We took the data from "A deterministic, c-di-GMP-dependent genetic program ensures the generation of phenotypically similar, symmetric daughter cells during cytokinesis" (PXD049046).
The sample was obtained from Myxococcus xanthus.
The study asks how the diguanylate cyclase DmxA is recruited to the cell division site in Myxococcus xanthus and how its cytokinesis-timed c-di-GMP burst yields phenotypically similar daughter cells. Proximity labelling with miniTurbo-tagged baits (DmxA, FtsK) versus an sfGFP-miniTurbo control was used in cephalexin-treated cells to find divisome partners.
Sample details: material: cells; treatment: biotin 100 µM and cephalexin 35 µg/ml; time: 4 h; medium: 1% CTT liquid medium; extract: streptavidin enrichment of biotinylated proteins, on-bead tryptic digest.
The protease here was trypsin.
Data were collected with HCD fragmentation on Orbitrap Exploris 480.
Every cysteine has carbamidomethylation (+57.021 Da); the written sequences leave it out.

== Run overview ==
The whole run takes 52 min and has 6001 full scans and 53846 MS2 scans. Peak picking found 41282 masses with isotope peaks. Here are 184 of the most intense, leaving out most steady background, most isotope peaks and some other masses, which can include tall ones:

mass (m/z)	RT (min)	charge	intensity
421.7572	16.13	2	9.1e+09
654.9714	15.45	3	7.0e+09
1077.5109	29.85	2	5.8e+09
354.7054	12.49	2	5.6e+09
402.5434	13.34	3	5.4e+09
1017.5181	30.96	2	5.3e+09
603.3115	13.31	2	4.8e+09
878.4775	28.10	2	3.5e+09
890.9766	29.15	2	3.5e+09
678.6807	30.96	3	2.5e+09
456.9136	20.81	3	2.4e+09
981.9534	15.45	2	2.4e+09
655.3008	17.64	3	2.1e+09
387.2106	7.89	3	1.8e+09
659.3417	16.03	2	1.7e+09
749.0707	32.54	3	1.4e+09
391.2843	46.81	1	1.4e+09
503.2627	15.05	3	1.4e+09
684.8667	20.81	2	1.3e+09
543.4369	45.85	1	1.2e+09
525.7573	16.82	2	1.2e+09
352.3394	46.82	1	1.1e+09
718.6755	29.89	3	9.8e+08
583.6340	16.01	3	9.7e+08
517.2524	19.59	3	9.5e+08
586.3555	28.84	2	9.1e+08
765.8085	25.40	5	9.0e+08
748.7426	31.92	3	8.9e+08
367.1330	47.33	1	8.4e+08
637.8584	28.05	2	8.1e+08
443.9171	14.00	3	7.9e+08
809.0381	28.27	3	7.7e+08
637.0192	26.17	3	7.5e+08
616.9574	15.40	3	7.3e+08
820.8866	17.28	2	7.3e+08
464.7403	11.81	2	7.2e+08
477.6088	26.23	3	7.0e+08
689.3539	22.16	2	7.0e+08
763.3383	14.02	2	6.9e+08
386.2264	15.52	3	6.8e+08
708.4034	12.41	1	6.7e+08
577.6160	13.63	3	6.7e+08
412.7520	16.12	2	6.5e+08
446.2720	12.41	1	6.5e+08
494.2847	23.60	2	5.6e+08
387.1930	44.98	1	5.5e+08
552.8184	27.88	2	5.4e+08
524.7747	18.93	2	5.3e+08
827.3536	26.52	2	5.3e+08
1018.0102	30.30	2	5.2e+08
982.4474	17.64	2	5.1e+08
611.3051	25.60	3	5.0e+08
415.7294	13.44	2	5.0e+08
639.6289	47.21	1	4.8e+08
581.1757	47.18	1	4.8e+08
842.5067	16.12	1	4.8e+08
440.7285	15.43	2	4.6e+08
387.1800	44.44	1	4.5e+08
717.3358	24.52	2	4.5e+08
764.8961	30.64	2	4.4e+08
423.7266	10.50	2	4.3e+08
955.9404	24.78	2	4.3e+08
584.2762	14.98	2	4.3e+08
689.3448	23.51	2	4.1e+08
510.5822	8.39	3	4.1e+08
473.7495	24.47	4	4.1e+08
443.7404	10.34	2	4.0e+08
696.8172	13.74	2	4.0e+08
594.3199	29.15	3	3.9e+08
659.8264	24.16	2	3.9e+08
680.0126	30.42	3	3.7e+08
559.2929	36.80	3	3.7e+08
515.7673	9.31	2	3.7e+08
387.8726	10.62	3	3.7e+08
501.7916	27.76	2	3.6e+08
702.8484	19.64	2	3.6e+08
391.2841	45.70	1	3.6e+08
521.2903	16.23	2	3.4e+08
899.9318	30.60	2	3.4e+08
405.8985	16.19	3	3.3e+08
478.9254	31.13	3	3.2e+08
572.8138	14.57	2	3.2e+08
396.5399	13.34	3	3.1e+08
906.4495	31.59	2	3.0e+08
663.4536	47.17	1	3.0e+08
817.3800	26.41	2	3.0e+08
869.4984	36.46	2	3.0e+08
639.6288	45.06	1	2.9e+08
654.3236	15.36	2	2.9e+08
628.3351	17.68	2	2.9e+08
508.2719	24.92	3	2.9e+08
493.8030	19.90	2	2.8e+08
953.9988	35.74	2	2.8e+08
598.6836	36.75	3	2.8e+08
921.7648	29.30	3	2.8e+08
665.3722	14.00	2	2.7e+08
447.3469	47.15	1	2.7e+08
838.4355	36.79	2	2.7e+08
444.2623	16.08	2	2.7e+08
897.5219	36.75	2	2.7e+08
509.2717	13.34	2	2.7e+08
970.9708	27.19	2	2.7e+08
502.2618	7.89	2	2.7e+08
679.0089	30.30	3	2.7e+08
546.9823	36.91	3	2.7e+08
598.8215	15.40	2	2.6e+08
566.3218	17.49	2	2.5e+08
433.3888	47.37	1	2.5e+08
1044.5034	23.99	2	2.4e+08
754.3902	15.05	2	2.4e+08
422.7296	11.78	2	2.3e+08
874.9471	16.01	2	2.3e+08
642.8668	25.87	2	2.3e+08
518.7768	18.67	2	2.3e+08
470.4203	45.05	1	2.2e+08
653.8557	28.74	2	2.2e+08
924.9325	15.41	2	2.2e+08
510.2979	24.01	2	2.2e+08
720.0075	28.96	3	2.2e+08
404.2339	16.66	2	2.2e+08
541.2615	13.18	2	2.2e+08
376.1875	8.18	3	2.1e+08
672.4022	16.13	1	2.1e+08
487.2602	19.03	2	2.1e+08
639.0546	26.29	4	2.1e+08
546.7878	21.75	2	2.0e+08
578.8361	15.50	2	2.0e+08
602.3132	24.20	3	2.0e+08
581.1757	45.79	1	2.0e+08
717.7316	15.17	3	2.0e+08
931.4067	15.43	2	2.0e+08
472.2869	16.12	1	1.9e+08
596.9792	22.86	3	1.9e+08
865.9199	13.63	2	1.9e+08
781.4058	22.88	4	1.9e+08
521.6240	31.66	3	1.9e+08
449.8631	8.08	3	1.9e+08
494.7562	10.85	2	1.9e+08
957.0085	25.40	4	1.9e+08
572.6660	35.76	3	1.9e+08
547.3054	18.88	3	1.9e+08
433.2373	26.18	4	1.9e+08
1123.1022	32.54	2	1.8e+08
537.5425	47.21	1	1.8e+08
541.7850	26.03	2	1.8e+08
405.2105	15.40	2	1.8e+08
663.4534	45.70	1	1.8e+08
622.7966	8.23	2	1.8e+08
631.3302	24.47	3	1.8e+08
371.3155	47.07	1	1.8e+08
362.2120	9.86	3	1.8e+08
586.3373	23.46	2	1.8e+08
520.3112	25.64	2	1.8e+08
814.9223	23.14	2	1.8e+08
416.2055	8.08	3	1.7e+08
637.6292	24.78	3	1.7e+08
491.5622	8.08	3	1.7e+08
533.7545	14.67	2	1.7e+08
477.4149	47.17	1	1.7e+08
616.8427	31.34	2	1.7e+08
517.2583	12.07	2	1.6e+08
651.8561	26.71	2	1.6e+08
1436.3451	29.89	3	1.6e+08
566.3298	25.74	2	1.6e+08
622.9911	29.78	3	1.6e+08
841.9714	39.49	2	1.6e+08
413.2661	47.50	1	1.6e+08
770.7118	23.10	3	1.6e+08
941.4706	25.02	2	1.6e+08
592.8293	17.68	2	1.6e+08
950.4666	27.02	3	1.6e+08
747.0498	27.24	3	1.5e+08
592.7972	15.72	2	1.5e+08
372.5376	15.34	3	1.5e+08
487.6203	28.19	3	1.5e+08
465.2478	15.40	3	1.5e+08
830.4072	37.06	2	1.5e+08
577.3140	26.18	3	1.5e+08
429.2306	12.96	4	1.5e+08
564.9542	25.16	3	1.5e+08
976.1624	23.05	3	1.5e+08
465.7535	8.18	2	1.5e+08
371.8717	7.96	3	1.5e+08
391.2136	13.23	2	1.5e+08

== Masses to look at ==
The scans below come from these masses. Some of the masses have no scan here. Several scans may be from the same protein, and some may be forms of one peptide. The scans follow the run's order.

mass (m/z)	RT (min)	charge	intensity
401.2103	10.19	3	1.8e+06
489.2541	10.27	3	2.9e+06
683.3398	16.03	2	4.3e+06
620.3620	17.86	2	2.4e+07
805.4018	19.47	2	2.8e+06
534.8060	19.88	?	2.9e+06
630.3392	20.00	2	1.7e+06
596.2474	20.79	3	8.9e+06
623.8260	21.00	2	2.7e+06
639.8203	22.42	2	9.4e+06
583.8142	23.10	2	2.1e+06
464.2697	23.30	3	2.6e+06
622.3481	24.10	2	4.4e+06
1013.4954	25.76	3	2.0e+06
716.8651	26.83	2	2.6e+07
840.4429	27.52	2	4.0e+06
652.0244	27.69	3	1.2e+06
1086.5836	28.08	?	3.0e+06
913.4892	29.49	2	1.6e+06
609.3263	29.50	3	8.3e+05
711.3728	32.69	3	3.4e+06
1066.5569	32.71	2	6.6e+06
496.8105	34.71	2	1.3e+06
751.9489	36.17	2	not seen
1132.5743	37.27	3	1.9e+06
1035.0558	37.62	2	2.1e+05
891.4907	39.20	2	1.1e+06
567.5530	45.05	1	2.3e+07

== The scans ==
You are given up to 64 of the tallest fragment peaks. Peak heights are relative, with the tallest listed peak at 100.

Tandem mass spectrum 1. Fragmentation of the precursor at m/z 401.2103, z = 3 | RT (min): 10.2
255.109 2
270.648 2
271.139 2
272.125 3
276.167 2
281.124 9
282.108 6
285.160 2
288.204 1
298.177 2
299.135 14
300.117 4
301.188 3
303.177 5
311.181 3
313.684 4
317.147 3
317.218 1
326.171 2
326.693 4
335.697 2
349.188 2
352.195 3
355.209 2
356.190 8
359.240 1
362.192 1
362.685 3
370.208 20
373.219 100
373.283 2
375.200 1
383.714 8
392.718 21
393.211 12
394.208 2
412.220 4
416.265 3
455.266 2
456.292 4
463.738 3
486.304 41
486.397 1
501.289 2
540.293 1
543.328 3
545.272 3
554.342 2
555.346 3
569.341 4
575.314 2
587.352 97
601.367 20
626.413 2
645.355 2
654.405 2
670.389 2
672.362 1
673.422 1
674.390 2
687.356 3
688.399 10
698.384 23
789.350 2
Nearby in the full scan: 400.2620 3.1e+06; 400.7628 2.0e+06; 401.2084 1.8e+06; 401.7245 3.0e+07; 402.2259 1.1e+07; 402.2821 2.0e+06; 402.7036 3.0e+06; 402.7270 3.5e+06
Proposed sequence: no confident match
Seems to contain ions of: NTTIPTR [z=2] - y2 276.167, b3 317.147, y3 373.219, y4 486.304, y5 587.352, y6 688.399

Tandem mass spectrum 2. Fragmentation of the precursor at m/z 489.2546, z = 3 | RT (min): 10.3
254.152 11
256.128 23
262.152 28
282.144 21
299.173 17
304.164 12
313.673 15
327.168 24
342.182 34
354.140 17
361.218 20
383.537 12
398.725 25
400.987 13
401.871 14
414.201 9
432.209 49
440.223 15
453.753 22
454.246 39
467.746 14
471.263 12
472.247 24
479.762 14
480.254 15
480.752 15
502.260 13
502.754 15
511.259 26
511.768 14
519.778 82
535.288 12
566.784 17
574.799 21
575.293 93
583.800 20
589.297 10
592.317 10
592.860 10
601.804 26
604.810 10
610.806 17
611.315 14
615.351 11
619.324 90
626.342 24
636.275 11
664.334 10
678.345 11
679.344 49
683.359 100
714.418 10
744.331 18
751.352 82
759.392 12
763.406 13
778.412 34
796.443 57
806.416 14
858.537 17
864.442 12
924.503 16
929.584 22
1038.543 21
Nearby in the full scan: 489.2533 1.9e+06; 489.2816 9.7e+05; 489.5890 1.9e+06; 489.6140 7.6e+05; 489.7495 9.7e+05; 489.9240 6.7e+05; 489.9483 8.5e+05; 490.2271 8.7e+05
Proposed sequence: EVAQNQLGHQVSR
Est. probability: 99%
Source protein: DnaK family protein (MXAN_3778, Q1D5W3)
Explained peaks:
- 262.152: y2
- 282.144: b3-H2O
- 299.173: VAQ internal
- 313.673: y5 2+
- 342.182: y6 2+
- 361.218: y3
- 398.725: y7 2+
- 453.753: y8-H2O 2+
- 454.246: y8-NH3 2+
- 471.263: y4-H2O
- 472.247: y4-NH3
- 511.259: y9-NH3 2+
- 519.778: y9 2+
- 574.799: y10-H2O 2+
- 575.293: y10-NH3 2+
- 583.800: y10 2+
- 610.806: y11-NH3 2+
- 619.324: y11 2+
- 626.342: y5
- 683.359: y6
- 796.443: y7
- 924.503: y8
- 1038.543: y9

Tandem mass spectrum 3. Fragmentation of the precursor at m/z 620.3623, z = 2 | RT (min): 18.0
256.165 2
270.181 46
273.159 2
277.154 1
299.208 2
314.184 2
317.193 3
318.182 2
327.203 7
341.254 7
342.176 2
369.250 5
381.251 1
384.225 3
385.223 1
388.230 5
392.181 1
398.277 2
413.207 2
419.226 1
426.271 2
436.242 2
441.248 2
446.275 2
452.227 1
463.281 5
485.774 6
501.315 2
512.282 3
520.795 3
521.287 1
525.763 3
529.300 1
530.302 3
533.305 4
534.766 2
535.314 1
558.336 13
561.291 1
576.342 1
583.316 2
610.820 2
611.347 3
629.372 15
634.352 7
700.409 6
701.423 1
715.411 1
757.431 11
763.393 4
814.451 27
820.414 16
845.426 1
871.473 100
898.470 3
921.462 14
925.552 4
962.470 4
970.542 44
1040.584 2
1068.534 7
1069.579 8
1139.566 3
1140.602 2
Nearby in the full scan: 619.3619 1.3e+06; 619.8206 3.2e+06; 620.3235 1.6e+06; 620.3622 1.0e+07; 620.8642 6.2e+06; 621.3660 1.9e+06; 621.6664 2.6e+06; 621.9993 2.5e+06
Proposed sequence: VAVVGGGAAGLAAAR
Est. probability: 99%
Source protein: Pyridine nucleotide-disulphide oxidoreductase (MXAN_3962, Q1D5D1)
Explained peaks:
- 256.165: VVG internal
- 270.181: b3
- 317.193: y3
- 327.203: AVVG internal
- 341.254: a4
- 369.250: b4
- 388.230: y4
- 398.277: a5
- 426.271: b5
- 436.242: y11 2+
- 485.774: y12 2+
- 501.315: y5
- 535.314: y13 2+
- 558.336: y6
- 611.347: b8
- 629.372: y7
- 700.409: y8
- 757.431: y9
- 814.451: y10
- 871.473: y11
- 970.542: y12

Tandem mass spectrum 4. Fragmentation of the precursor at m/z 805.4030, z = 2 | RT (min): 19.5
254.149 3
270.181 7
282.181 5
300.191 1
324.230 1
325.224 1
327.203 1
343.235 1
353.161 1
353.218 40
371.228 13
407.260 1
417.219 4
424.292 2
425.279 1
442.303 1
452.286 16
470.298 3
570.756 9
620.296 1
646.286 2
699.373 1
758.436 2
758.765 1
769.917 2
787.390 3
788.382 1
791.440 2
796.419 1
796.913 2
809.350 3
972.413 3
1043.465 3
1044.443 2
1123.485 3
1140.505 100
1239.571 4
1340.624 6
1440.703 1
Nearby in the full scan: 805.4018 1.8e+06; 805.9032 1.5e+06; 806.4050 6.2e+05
Proposed sequence: AVVTVPAYYNDNQR
Est. probability: 99%
Source protein: DnaK family protein (MXAN_3778, Q1D5W3)
Explained peaks:
- 270.181: b3
- 282.181: VVT-H2O internal
- 300.191: VVT internal
- 343.235: a4
- 353.218: b4-H2O
- 371.228: b4
- 417.219: y3
- 442.303: a5
- 452.286: b5-H2O
- 470.298: b5
- 570.756: y9 2+
- 620.296: y10 2+
- 646.286: y5
- 809.350: y6
- 972.413: y7
- 1043.465: y8
- 1123.485: y9-NH3
- 1140.505: y9
- 1239.571: y10
- 1340.624: y11

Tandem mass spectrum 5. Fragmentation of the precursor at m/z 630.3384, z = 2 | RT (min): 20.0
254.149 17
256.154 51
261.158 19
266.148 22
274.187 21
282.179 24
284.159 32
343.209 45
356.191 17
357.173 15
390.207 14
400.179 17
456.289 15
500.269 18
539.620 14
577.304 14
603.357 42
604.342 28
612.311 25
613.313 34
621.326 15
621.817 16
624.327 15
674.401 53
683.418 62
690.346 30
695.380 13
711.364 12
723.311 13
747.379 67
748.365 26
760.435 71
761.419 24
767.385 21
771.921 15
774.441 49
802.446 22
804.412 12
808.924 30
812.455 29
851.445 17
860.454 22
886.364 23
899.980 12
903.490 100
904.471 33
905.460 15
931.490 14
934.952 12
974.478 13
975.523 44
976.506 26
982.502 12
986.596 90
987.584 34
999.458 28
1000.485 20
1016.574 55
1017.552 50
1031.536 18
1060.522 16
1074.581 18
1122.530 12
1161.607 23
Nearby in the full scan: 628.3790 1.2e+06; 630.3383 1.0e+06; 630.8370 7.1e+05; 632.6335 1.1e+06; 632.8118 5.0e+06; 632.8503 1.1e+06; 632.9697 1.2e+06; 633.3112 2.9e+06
Proposed sequence: LENTQAFLPAR
Est. probability: 99%
Source protein: Arginine N-succinyltransferase (BHS09_32420, A0AAE6G670)
Explained peaks:
- 282.179: LPA internal
- 343.209: y3
- 357.173: b3
- 456.289: y4
- 500.269: y9-H2O 2+
- 603.357: y5
- 621.326: precursor-H2O 2+
- 621.817: precursor-NH3 2+
- 674.401: y6
- 802.446: y7
- 903.490: y8
- 1017.552: y9

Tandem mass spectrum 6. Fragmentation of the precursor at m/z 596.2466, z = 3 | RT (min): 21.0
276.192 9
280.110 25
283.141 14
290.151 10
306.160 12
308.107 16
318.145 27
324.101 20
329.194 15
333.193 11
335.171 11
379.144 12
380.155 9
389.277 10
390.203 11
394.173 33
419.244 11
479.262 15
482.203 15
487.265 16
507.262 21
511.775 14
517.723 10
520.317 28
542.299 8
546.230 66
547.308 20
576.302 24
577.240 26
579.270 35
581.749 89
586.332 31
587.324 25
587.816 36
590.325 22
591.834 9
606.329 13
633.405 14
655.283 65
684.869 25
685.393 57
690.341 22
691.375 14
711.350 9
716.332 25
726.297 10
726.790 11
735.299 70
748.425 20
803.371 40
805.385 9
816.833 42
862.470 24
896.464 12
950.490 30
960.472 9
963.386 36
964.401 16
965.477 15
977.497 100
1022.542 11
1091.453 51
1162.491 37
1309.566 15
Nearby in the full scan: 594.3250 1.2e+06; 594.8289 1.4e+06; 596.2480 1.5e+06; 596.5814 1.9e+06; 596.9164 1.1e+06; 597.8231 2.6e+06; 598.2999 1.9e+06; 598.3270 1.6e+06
Proposed sequence: GPYCFAGACSHCLMR
Est. probability: 99%
Source protein: Pyridine nucleotide-disulphide oxidoreductase (MXAN_3962, Q1D5D1)
Explained peaks:
- 280.110: CF-CO internal
- 290.151: a3
- 306.160: y2
- 308.107: CF internal
- 318.145: b3
- 324.101: YC internal
- 379.144: CFA internal
- 419.244: y3
- 482.203: y7 2+
- 517.723: y8 2+
- 546.230: y9 2+
- 577.240: y14 3+
- 579.270: y4
- 581.749: y10 2+
- 655.283: y11 2+
- 716.332: y5
- 726.297: y12-H2O 2+
- 726.790: y12-NH3 2+
- 735.299: y12 2+
- 803.371: y6
- 816.833: y13 2+
- 963.386: y7
- 1091.453: y9
- 1162.491: y10
- 1309.566: y11

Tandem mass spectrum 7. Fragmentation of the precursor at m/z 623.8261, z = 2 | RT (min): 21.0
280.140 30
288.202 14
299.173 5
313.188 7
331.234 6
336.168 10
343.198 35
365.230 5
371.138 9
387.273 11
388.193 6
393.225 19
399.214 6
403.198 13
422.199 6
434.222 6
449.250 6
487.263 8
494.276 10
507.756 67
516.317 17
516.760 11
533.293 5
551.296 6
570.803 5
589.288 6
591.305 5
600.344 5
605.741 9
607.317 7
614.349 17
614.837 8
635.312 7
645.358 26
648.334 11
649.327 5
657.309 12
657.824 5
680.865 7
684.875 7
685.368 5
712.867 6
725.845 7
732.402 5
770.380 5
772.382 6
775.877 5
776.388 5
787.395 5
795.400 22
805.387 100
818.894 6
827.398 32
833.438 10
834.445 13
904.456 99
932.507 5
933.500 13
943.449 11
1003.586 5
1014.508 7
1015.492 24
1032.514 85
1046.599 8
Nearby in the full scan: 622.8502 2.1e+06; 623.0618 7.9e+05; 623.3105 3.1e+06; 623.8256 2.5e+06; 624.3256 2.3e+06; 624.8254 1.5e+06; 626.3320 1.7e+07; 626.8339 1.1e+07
Proposed sequence: TLQVCEEVLR
Est. probability: 99%
Source protein: DnaK family protein (MXAN_3778, Q1D5W3)
Explained peaks:
- 288.202: y2
- 343.198: b3
- 387.273: y3
- 403.198: y6 2+
- 507.756: y8-H2O 2+
- 516.317: y4
- 516.760: y8 2+
- 645.358: y5
- 805.387: y6
- 904.456: y7
- 1014.508: y8-H2O
- 1015.492: y8-NH3
- 1032.514: y8

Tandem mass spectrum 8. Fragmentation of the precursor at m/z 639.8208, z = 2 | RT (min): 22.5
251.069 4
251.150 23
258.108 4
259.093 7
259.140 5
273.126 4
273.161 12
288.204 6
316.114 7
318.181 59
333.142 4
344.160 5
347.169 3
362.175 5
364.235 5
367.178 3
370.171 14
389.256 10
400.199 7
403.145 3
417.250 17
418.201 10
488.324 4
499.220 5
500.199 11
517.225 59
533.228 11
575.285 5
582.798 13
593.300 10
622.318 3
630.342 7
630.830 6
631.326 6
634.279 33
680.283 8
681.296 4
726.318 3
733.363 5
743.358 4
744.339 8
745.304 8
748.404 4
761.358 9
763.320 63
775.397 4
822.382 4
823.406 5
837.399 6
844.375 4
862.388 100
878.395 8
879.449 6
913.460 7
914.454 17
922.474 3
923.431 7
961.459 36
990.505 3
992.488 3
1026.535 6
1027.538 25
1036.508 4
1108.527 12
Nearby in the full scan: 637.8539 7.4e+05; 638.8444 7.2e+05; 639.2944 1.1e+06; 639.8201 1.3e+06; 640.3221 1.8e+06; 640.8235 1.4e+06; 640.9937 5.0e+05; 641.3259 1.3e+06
Proposed sequence: GLFVVETDADGR
Est. probability: 99%
Source protein: Pyridine nucleotide-disulphide oxidoreductase (MXAN_3962, Q1D5D1)
Explained peaks:
- 318.181: b3
- 347.169: y3
- 389.256: a4
- 403.145: TDAD internal
- 417.250: b4
- 418.201: y4
- 533.228: y5
- 634.279: y6
- 745.304: y7-H2O
- 763.320: y7
- 844.375: y8-H2O
- 862.388: y8
- 914.454: b9-H2O
- 961.459: y9
- 1108.527: y10

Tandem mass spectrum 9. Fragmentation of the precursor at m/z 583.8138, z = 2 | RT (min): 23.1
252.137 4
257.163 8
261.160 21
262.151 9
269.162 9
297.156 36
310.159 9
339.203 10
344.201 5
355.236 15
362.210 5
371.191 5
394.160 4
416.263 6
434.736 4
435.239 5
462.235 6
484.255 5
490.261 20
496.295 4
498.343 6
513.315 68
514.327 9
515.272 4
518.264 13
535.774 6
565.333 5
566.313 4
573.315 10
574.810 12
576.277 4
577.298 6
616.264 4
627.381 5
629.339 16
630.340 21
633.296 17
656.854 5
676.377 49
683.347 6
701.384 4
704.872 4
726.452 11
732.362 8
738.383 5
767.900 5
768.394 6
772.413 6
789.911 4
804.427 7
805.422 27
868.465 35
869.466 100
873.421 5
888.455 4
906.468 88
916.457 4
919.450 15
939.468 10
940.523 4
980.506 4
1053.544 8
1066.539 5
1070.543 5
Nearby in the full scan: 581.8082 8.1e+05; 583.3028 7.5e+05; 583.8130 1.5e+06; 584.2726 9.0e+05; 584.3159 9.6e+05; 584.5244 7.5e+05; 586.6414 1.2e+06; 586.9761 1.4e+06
Proposed sequence: LFTEYPGLAR
Est. probability: 99%
Source protein: Mechanosensitive ion channel (HNV28_05060, A0A7Y4MPS8)
Explained peaks:
- 257.163: y5 2+
- 261.160: b2
- 339.203: PGLA internal
- 344.201: b3-H2O
- 362.210: b3
- 394.160: TEY internal
- 416.263: y4
- 513.315: y5
- 518.264: y9-H2O 2+
- 574.810: precursor-H2O 2+
- 676.377: y6
- 805.422: y7
- 888.455: y8-H2O
- 906.468: y8
- 1053.544: y9

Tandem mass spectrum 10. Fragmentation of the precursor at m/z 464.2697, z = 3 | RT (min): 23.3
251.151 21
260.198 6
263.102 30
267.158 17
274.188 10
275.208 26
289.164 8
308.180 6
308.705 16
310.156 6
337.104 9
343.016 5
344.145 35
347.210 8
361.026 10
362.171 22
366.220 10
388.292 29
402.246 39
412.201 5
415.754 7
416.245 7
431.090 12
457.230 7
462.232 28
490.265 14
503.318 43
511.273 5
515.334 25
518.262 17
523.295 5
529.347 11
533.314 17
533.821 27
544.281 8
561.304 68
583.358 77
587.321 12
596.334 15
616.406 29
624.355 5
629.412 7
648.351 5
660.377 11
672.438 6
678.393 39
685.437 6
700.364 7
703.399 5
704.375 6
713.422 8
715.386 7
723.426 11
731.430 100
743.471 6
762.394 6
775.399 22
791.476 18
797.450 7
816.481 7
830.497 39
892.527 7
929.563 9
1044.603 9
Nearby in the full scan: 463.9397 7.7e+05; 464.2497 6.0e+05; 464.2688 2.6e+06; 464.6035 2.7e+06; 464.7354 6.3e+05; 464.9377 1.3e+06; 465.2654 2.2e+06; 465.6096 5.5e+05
Proposed sequence: AKFDVVDLDLKK
Est. probability: 99%
Source protein: Large ribosomal subunit protein uL4 (rplD, Q1D774)
Explained peaks:
- 263.102: FD internal
- 275.208: y2
- 308.705: y5 2+
- 344.145: DLD internal
- 347.210: b3
- 362.171: FDV internal
- 366.220: y6 2+
- 388.292: y3
- 415.754: y7 2+
- 457.230: DLDL internal
- 462.232: b4
- 490.265: KFDV internal
- 503.318: y4
- 544.281: b5-NH3
- 561.304: b5
- 587.321: y10-H2O 2+
- 596.334: y10 2+
- 616.406: y5
- 660.377: b6
- 713.422: y6-H2O
- 731.430: y6
- 775.399: b7
- 830.497: y7
- 929.563: y8
- 1044.603: y9

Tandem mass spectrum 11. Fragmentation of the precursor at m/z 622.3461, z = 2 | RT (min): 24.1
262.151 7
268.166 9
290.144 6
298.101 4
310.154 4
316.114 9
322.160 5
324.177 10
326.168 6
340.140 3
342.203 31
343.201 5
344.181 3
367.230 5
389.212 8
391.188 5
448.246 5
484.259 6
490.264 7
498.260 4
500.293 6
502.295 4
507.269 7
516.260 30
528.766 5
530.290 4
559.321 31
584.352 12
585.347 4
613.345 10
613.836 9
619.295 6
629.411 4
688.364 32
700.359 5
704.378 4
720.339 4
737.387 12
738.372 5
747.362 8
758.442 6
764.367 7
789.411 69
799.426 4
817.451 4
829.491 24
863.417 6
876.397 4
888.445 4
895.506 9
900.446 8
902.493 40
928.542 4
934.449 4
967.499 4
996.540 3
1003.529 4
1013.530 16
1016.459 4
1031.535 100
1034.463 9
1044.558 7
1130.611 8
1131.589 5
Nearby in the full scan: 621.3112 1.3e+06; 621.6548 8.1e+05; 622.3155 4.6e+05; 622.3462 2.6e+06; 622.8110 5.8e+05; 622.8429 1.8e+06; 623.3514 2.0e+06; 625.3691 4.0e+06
Proposed sequence: LVELTEGLVDR
Est. probability: 99%
Source protein: DnaK family protein (MXAN_3778, Q1D5W3)
Explained peaks:
- 290.144: y2
- 342.203: b3
- 344.181: ELT internal
- 389.212: y3
- 502.295: y4
- 507.269: y9-H2O 2+
- 559.321: y5
- 613.345: precursor-H2O 2+
- 613.836: precursor-NH3 2+
- 688.364: y6
- 789.411: y7
- 902.493: y8
- 1013.530: y9-H2O
- 1031.535: y9
- 1130.611: y10

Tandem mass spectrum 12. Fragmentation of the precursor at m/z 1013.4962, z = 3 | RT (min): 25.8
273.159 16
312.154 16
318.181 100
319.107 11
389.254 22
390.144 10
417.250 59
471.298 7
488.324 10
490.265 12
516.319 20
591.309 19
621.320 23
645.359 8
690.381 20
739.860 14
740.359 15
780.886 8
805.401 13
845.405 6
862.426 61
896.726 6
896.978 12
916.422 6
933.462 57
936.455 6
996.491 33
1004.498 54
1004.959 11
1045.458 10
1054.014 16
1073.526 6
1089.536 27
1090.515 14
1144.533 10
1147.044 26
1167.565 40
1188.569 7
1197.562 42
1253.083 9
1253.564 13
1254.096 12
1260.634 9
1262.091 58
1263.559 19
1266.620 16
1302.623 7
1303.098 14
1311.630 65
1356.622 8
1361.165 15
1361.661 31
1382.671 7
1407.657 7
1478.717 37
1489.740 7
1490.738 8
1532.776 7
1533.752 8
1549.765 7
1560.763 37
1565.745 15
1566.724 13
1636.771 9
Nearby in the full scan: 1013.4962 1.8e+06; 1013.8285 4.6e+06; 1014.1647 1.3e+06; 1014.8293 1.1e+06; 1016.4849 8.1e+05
Proposed sequence: GLFVVETDADGRTQAPDVYAAGDVTGGGTAK
Est. probability: 99%
Source protein: Pyridine nucleotide-disulphide oxidoreductase (MXAN_3962, Q1D5D1)
Explained peaks:
- 312.154: PDV internal
- 318.181: b3
- 389.254: a4
- 417.250: b4
- 488.324: a5
- 490.265: y6
- 516.319: b5
- 591.309: y7
- 645.359: b6
- 690.381: y8
- 739.860: y16 2+
- 740.359: y16 2+ isotope
- 780.886: b15 2+
- 805.401: y9
- 845.405: y10-NH3
- 862.426: y10
- 916.422: y11-NH3
- 933.462: y11
- 936.455: b18 2+
- 996.491: y21 2+
- 1004.498: y12
- 1054.014: y22 2+
- 1089.536: y23 2+
- 1147.044: y24 2+
- 1167.565: y13
- 1188.569: y25-H2O 2+
- 1197.562: y25 2+
- 1253.083: y26-H2O 2+
- 1253.564: y26-NH3 2+
- 1260.634: b12
- 1262.091: y26 2+
- 1266.620: y14
- 1302.623: y27-H2O 2+
- 1303.098: y27-NH3 2+
- 1311.630: y27 2+
- 1361.165: y28 2+
- 1361.661: b13
- 1478.717: y16
- 1489.740: b14
- 1490.738: b14 isotope
- 1532.776: a15
- 1549.765: y17
- 1560.763: b15

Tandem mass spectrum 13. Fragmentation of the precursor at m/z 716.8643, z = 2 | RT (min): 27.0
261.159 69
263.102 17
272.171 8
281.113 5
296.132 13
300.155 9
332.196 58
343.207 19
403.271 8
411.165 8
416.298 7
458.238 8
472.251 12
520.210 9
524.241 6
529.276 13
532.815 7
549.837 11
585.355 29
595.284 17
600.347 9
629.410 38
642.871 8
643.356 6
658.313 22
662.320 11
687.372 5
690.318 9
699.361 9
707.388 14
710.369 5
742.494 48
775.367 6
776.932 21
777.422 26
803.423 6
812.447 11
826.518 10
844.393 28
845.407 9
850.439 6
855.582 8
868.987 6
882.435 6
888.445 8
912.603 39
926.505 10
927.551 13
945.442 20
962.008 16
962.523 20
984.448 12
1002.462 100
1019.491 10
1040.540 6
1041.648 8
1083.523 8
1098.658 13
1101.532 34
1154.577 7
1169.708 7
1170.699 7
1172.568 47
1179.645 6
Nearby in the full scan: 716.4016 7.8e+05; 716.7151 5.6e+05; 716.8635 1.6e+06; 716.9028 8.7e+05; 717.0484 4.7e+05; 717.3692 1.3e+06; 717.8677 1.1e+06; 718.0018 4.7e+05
Proposed sequence: FLAVGTWEADAPR
Est. probability: 99%
Source protein: Pyridine nucleotide-disulphide oxidoreductase (MXAN_3962, Q1D5D1)
Explained peaks:
- 261.159: b2
- 272.171: y2
- 332.196: b3
- 343.207: y3
- 458.238: y4
- 529.276: y5
- 658.313: y6
- 844.393: y7
- 945.442: y8
- 984.448: y9-H2O
- 1002.462: y9
- 1083.523: y10-H2O
- 1101.532: y10
- 1172.568: y11
Another precursor seems to contribute: SHADLAPYIDHTLLKPEAR [z=3] - b3 296.132, b4 411.165, y4 472.251, b6 595.284, y5 600.347, y7 826.518, y10 1179.645

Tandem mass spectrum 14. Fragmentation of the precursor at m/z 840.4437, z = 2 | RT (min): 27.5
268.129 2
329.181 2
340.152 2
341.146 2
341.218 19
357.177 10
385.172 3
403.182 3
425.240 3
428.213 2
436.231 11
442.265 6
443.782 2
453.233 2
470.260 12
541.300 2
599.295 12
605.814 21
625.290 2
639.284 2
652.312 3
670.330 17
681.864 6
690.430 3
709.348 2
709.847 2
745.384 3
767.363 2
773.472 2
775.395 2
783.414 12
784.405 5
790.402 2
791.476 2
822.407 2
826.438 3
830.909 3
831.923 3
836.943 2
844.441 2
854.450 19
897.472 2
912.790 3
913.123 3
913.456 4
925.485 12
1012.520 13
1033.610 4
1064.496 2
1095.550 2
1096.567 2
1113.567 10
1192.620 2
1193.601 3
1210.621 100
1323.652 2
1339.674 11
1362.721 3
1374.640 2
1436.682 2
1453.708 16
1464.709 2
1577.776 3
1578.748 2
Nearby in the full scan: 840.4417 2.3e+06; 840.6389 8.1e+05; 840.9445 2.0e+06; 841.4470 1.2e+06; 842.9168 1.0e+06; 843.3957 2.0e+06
Proposed sequence: ILNEPTSAALAYGFGR
Est. probability: 99%
Source protein: DnaK family protein (MXAN_3778, Q1D5W3)
Explained peaks:
- 341.146: NEP internal
- 341.218: b3
- 357.177: LNE internal
- 428.213: PTSAA internal
- 436.231: y4
- 442.265: a4
- 453.233: b4-NH3
- 470.260: b4
- 541.300: PTSAAL internal
- 599.295: y5
- 605.814: y12 2+
- 670.330: y6
- 783.414: y7
- 831.923: precursor-NH3 2+
- 854.450: y8
- 897.472: b9
- 925.485: y9
- 1012.520: y10
- 1095.550: y11-H2O
- 1113.567: y11
- 1192.620: y12-H2O
- 1193.601: y12-NH3
- 1210.621: y12
- 1339.674: y13
- 1436.682: y14-NH3
- 1453.708: y14

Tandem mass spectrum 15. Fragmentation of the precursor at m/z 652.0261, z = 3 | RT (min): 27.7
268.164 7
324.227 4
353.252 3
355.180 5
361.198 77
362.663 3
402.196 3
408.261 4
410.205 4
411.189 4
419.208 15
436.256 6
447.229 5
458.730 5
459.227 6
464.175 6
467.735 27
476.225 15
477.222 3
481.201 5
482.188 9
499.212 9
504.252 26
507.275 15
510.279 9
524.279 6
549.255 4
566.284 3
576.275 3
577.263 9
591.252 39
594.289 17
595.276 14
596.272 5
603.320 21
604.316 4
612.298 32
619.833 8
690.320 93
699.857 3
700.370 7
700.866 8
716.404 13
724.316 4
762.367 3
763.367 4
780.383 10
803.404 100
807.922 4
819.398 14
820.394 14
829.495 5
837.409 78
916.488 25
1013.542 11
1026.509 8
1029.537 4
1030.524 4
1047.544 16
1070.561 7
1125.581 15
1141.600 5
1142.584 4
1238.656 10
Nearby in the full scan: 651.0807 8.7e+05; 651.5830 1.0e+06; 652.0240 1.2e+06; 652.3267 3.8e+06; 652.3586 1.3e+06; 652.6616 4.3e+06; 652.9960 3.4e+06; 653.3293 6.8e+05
Proposed sequence: KVTPQDIDEVILVGGQSR
Est. probability: 90%
Source protein: DnaK family protein (MXAN_3778, Q1D5W3)
Explained peaks:
- 408.261: b4-H2O
- 447.229: y4
- 504.252: y5
- 603.320: y6
- 619.833: b11 2+
- 700.866: y13 2+
- 716.404: y7
- 829.495: y8
- 1026.509: b9
- 1125.581: b10
- 1238.656: b11

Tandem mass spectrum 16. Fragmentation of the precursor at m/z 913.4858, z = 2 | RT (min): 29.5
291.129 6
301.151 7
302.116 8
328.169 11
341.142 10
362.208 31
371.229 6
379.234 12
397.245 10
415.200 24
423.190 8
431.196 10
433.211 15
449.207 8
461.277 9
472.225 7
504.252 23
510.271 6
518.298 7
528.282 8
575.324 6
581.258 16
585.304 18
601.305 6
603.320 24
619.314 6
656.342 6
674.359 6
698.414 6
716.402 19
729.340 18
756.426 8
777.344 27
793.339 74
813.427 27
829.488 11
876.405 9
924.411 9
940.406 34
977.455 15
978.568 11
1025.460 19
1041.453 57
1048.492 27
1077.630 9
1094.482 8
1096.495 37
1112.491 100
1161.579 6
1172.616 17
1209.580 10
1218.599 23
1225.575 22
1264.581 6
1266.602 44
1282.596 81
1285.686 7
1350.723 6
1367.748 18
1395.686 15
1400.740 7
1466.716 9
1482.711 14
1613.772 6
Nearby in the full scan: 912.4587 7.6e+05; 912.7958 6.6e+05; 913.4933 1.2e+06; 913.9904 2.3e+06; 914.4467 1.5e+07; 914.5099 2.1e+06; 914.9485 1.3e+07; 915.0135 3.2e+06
Relative to scan 15, the neutral mass is about 128.10 Da lighter. The peaks in common include that scan's y5, y6, y7 and y8.
Proposed sequence: VTPQDIDEVILVGGQSR
Est. probability: 90%
Source protein: DnaK family protein (MXAN_3778, Q1D5W3)
Explained peaks:
- 504.252: y5
- 585.304: y6-H2O
- 603.320: y6
- 716.402: y7
- 813.427: y15 2+
- 829.488: y8
- 1172.616: y11
- 1400.740: y13
Another precursor seems to contribute: ITMSLGIATFPDSAM[Oxidation]EK [z=2] - y3 423.190, b4 433.211, y5 581.258, y7 793.339, y8 940.406, y9 1041.453, y10 1112.491, y11 1225.575, y12 1282.596, y13 1395.686, y14 1482.711

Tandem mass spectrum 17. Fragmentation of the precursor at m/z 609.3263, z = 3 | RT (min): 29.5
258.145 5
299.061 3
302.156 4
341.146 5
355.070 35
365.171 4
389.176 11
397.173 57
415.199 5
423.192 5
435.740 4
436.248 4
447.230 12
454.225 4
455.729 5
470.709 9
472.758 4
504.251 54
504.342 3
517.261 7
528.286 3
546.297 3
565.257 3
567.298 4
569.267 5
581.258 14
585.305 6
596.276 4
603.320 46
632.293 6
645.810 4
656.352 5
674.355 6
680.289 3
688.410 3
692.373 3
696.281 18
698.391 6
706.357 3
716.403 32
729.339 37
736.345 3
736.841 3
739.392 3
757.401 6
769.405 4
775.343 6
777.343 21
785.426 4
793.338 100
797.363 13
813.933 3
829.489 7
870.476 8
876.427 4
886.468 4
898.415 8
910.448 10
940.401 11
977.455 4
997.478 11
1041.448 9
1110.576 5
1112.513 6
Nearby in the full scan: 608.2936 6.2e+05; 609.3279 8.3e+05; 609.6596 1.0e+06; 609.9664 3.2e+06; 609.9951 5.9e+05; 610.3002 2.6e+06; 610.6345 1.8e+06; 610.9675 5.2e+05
Same neutral mass as scan 16, at another charge and at about the same time. Recurring here: that scan's y5, y6, y7 and y8.
Proposed sequence: VTPQDIDEVILVGGQSR
Est. probability: 90%
Source protein: DnaK family protein (MXAN_3778, Q1D5W3)
Explained peaks:
- 341.146: PQD internal
- 447.230: y4
- 454.225: PQDI internal
- 504.251: y5
- 585.305: y6-H2O
- 603.320: y6
- 698.391: y7-H2O
- 716.403: y7
- 829.489: y8
- 898.415: b8
- 997.478: b9
- 1110.576: b10
Another precursor seems to contribute: ITMSLGIATFPDSAM[Oxidation]EK [z=3] - y3 423.192, b5 546.297, y5 581.258, y6 696.281, y7 793.338, y8 940.401, y9 1041.448

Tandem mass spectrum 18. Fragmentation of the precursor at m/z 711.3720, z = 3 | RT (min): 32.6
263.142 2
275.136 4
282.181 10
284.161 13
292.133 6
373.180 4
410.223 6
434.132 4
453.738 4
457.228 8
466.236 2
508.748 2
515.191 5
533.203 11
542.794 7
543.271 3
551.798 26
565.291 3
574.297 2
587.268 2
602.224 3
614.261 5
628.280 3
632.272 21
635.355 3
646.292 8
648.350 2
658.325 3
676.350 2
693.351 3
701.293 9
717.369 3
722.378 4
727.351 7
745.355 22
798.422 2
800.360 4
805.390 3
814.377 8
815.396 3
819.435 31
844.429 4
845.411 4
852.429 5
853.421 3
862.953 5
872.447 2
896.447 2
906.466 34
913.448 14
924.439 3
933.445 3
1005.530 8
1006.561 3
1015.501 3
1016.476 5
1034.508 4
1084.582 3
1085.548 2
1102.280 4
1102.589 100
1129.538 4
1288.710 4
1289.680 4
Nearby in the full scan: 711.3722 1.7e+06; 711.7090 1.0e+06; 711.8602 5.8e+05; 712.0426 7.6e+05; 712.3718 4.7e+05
Proposed sequence: VSCDAVLVSVPVSPSFELAR
Est. probability: 99%
Source protein: Pyridine nucleotide-disulphide oxidoreductase (MXAN_3962, Q1D5D1)
Explained peaks:
- 284.161: SVP internal
- 410.223: y7 2+
- 434.132: SCDA internal
- 453.738: y8 2+
- 515.191: b5-H2O
- 533.203: b5
- 542.794: y10-H2O 2+
- 551.798: y10 2+
- 614.261: b6-H2O
- 632.272: b6
- 635.355: y5
- 722.378: y6
- 727.351: b7-H2O
- 745.355: b7
- 819.435: y7
- 844.429: b8
- 906.466: y8
- 913.448: b9-H2O
- 1005.530: y9
- 1084.582: y10-H2O
- 1102.589: y10

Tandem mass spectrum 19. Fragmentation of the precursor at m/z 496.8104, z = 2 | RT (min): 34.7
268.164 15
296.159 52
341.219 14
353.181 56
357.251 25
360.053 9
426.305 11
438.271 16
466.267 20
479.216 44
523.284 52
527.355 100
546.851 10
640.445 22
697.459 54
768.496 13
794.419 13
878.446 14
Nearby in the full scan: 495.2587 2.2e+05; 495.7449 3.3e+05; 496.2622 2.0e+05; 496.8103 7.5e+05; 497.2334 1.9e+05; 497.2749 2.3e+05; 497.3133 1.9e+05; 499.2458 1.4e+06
Proposed sequence: [Gln->pyro-Glu]-QLAGLGLLPK
Est. probability: 99%
Source protein: Pyridine nucleotide-disulphide oxidoreductase (MXAN_3962, Q1D5D1)
Explained peaks:
- 268.164: a3
- 296.159: b3
- 341.219: GLGL internal
- 353.181: b4
- 357.251: y3
- 438.271: a5
- 466.267: b5
- 523.284: b6
- 527.355: y5
- 640.445: y6
- 697.459: y7
- 768.496: y8

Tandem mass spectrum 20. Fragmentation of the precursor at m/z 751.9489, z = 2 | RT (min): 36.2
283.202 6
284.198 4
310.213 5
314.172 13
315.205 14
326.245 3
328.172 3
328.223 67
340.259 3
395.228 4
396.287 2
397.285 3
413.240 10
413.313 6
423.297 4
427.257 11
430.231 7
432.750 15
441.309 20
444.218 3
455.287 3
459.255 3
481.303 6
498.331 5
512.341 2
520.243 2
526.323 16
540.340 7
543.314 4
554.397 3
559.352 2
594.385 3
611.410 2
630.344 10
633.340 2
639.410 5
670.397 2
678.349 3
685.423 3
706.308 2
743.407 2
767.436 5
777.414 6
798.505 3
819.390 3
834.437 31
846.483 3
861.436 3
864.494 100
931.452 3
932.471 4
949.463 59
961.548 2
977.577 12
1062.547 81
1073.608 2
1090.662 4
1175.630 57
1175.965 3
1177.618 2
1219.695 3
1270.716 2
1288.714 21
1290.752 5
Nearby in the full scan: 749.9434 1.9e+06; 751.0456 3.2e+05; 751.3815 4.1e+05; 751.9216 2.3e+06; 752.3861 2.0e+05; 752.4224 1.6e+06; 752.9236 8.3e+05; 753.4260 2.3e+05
Proposed sequence: VLAELLPPLLPDGR
Est. probability: 99%
Source protein: Arginine N-succinyltransferase (BHS09_32420, A0AAE6G670)
Explained peaks:
- 284.198: b3
- 314.172: LAE internal
- 395.228: b4-H2O
- 413.240: b4
- 427.257: LAEL internal
- 432.750: y8 2+
- 444.218: y4
- 498.331: a5
- 526.323: b5
- 611.410: a6
- 639.410: b6
- 670.397: y6
- 767.436: y7
- 846.483: y8-H2O
- 864.494: y8
- 977.577: y9
- 1090.662: y10
- 1219.695: y11
- 1290.752: y12
Another precursor seems to contribute: TLIILDGFSLDAPK [z=2] - y3 315.205, b3 328.223, y4 430.231, b4 441.309, y5 543.314, y6 630.344, y7 777.414, y8 834.437, y9 949.463, y10 1062.547, y11 1175.630, y12 1288.714

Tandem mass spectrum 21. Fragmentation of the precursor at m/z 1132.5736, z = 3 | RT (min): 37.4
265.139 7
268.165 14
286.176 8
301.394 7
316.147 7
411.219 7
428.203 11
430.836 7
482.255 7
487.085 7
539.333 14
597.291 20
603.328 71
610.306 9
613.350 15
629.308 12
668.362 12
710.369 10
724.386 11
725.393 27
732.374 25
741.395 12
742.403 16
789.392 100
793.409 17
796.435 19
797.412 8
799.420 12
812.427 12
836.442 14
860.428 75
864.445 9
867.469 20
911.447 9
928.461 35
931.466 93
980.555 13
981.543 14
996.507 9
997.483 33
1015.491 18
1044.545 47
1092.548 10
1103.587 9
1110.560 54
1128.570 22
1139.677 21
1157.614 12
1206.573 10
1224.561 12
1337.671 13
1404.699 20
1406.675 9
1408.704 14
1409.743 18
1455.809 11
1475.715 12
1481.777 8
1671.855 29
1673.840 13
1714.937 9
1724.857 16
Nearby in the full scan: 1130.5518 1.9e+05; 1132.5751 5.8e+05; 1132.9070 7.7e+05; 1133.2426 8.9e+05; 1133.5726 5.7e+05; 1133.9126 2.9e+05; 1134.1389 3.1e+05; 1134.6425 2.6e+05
Proposed sequence: AITVDLEGESLPAIEGEPVACSLIAAGEPM[Oxidation]LAR
Est. probability: 99%
Source protein: Pyridine nucleotide-disulphide oxidoreductase (MXAN_3962, Q1D5D1)
Explained peaks:
- 268.165: b3-H2O
- 286.176: b3
- 482.255: b5-H2O
- 539.333: y5-CH4SO
- 597.291: PAIEGE internal
- 603.328: y5
- 613.350: b6
- 724.386: b7-H2O
- 725.393: y7-CH4SO
- 732.374: y6
- 742.403: b7
- 789.392: y7
- 796.435: y8-CH4SO
- 799.420: b8
- 836.442: y16 2+
- 860.428: y8
- 867.469: y9-CH4SO
- 928.461: b9
- 931.466: y9
- 980.555: y10-CH4SO
- 997.483: b10-H2O
- 1015.491: b10
- 1044.545: y10
- 1110.560: b11-H2O
- 1128.570: b11
- 1404.699: y13
- 1409.743: b14
- 1475.715: y14
- 1671.855: y16
- 1724.857: b17

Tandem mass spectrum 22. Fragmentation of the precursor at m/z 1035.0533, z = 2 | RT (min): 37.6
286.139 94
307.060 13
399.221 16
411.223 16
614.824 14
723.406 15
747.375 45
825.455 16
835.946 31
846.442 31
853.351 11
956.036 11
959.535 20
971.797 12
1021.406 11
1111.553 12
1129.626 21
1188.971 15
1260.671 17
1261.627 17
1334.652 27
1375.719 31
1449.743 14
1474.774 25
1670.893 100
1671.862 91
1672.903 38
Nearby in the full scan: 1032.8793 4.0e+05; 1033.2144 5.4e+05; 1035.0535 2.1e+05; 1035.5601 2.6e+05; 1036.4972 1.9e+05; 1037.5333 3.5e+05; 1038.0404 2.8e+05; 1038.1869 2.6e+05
Proposed sequence: GEVIPVVDMGLLVGGVSQGSR
Est. probability: 90%
Source protein: Chemotaxis coupling protein CheW (cheW, Q8VR18)
Explained peaks:
- 286.139: b3
- 399.221: b4
- 411.223: PVVD internal
- 747.375: y8
- 835.946: y17 2+
- 846.442: y9
- 959.535: y10
- 1129.626: y12
- 1260.671: y13
- 1375.719: y14
- 1474.774: y15
- 1670.893: y17

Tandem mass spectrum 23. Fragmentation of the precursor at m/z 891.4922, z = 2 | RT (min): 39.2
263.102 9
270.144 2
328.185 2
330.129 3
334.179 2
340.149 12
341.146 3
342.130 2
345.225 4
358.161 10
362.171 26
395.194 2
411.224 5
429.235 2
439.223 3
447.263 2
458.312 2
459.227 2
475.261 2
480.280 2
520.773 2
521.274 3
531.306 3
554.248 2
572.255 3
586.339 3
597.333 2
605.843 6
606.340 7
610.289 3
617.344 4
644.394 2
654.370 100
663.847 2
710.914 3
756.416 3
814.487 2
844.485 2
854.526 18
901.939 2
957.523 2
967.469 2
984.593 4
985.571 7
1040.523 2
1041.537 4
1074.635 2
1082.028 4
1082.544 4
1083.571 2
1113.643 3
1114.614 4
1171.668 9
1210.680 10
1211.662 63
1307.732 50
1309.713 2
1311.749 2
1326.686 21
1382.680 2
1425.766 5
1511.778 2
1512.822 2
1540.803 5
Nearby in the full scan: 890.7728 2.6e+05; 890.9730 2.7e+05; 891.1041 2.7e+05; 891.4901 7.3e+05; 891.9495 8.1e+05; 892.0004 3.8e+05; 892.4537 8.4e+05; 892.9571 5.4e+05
Proposed sequence: FDVLPPEGLNLEAVLR
Est. probability: 99%
Source protein: Large ribosomal subunit protein uL4 (rplD, Q1D774)
Explained peaks:
- 263.102: b2
- 328.185: DVL internal
- 334.179: a3
- 362.171: b3
- 447.263: a4
- 458.312: y4
- 475.261: b4
- 597.333: y11-NH3 2+
- 605.843: y11 2+
- 606.340: y11 2+ isotope
- 654.370: y12 2+
- 710.914: y13 2+
- 814.487: y7
- 984.593: y9
- 1082.544: b10
- 1113.643: y10
- 1210.680: y11
- 1307.732: y12
Another precursor seems to contribute: ELDVDPEMPLLWAVR [z=2] - y3 345.225, b3 358.161, y4 531.306, b5 572.255, y7 854.526, y8 985.571, y9 1114.614, y10 1211.662, y11 1326.686, y12 1425.766

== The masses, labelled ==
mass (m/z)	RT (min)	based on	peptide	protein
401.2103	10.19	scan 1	not assigned	-
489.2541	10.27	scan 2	EVAQNQLGHQVSR	DnaK family protein (Q1D5W3)
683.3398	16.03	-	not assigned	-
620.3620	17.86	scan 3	VAVVGGGAAGLAAAR	Pyridine nucleotide-disulphide oxidoreductase (Q1D5D1)
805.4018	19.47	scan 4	AVVTVPAYYNDNQR	DnaK family protein (Q1D5W3)
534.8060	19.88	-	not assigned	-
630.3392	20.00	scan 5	LENTQAFLPAR	Arginine N-succinyltransferase (A0AAE6G670)
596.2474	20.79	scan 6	GPYCFAGACSHCLMR	Pyridine nucleotide-disulphide oxidoreductase (Q1D5D1)
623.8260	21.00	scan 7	TLQVCEEVLR	DnaK family protein (Q1D5W3)
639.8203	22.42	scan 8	GLFVVETDADGR	Pyridine nucleotide-disulphide oxidoreductase (Q1D5D1)
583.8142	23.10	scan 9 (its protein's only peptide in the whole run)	LFTEYPGLAR	Mechanosensitive ion channel (A0A7Y4MPS8) (rests on one peptide)
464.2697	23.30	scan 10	AKFDVVDLDLKK	rplD
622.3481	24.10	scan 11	LVELTEGLVDR	DnaK family protein (Q1D5W3)
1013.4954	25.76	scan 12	GLFVVETDADGRTQAPDVYAAGDVTGGGTAK	Pyridine nucleotide-disulphide oxidoreductase (Q1D5D1)
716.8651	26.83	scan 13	FLAVGTWEADAPR	Pyridine nucleotide-disulphide oxidoreductase (Q1D5D1)
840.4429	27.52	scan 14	ILNEPTSAALAYGFGR	DnaK family protein (Q1D5W3)
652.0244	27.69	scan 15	KVTPQDIDEVILVGGQSR	DnaK family protein (Q1D5W3)
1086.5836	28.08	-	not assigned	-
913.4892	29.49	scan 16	VTPQDIDEVILVGGQSR	DnaK family protein (Q1D5W3)
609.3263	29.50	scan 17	VTPQDIDEVILVGGQSR	DnaK family protein (Q1D5W3)
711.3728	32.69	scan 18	VSCDAVLVSVPVSPSFELAR	Pyridine nucleotide-disulphide oxidoreductase (Q1D5D1)
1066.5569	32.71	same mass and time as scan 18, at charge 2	VSCDAVLVSVPVSPSFELAR	Pyridine nucleotide-disulphide oxidoreductase (Q1D5D1)
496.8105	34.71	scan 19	[Gln->pyro-Glu]-QLAGLGLLPK	Pyridine nucleotide-disulphide oxidoreductase (Q1D5D1)
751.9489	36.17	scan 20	VLAELLPPLLPDGR	Arginine N-succinyltransferase (A0AAE6G670)
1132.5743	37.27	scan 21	AITVDLEGESLPAIEGEPVACSLIAAGEPM[Oxidation]LAR	Pyridine nucleotide-disulphide oxidoreductase (Q1D5D1)
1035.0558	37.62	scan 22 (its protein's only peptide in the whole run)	GEVIPVVDMGLLVGGVSQGSR	cheW (rests on one peptide)
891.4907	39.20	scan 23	FDVLPPEGLNLEAVLR	rplD
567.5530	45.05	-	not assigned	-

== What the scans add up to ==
- Scans 2, 4, 7, 11, 14, 15, 16 and 17: 7 peptides of DnaK family protein (MXAN_3778, Q1D5W3). These scans cover residues 301-327, 344-359, 476-496 and 499-516 of its 772 residues.
- Scans 3, 6, 8, 12, 13, 18, 19 and 21: 8 peptides of Pyridine nucleotide-disulphide oxidoreductase (MXAN_3962, Q1D5D1). These scans cover residues 31-63, 72-86, 153-162, 178-192, 254-266, 386-405 and 418-448 of its 466 residues.
- Scans 5 and 20: 2 peptides of Arginine N-succinyltransferase (BHS09_32420, A0AAE6G670). These scans cover residues 161-174 and 312-322 of its 341 residues.
- Scans 10 and 23: 2 peptides of Large ribosomal subunit protein uL4 (rplD, Q1D774). These scans cover residues 2-13 and 173-188 of its 207 residues.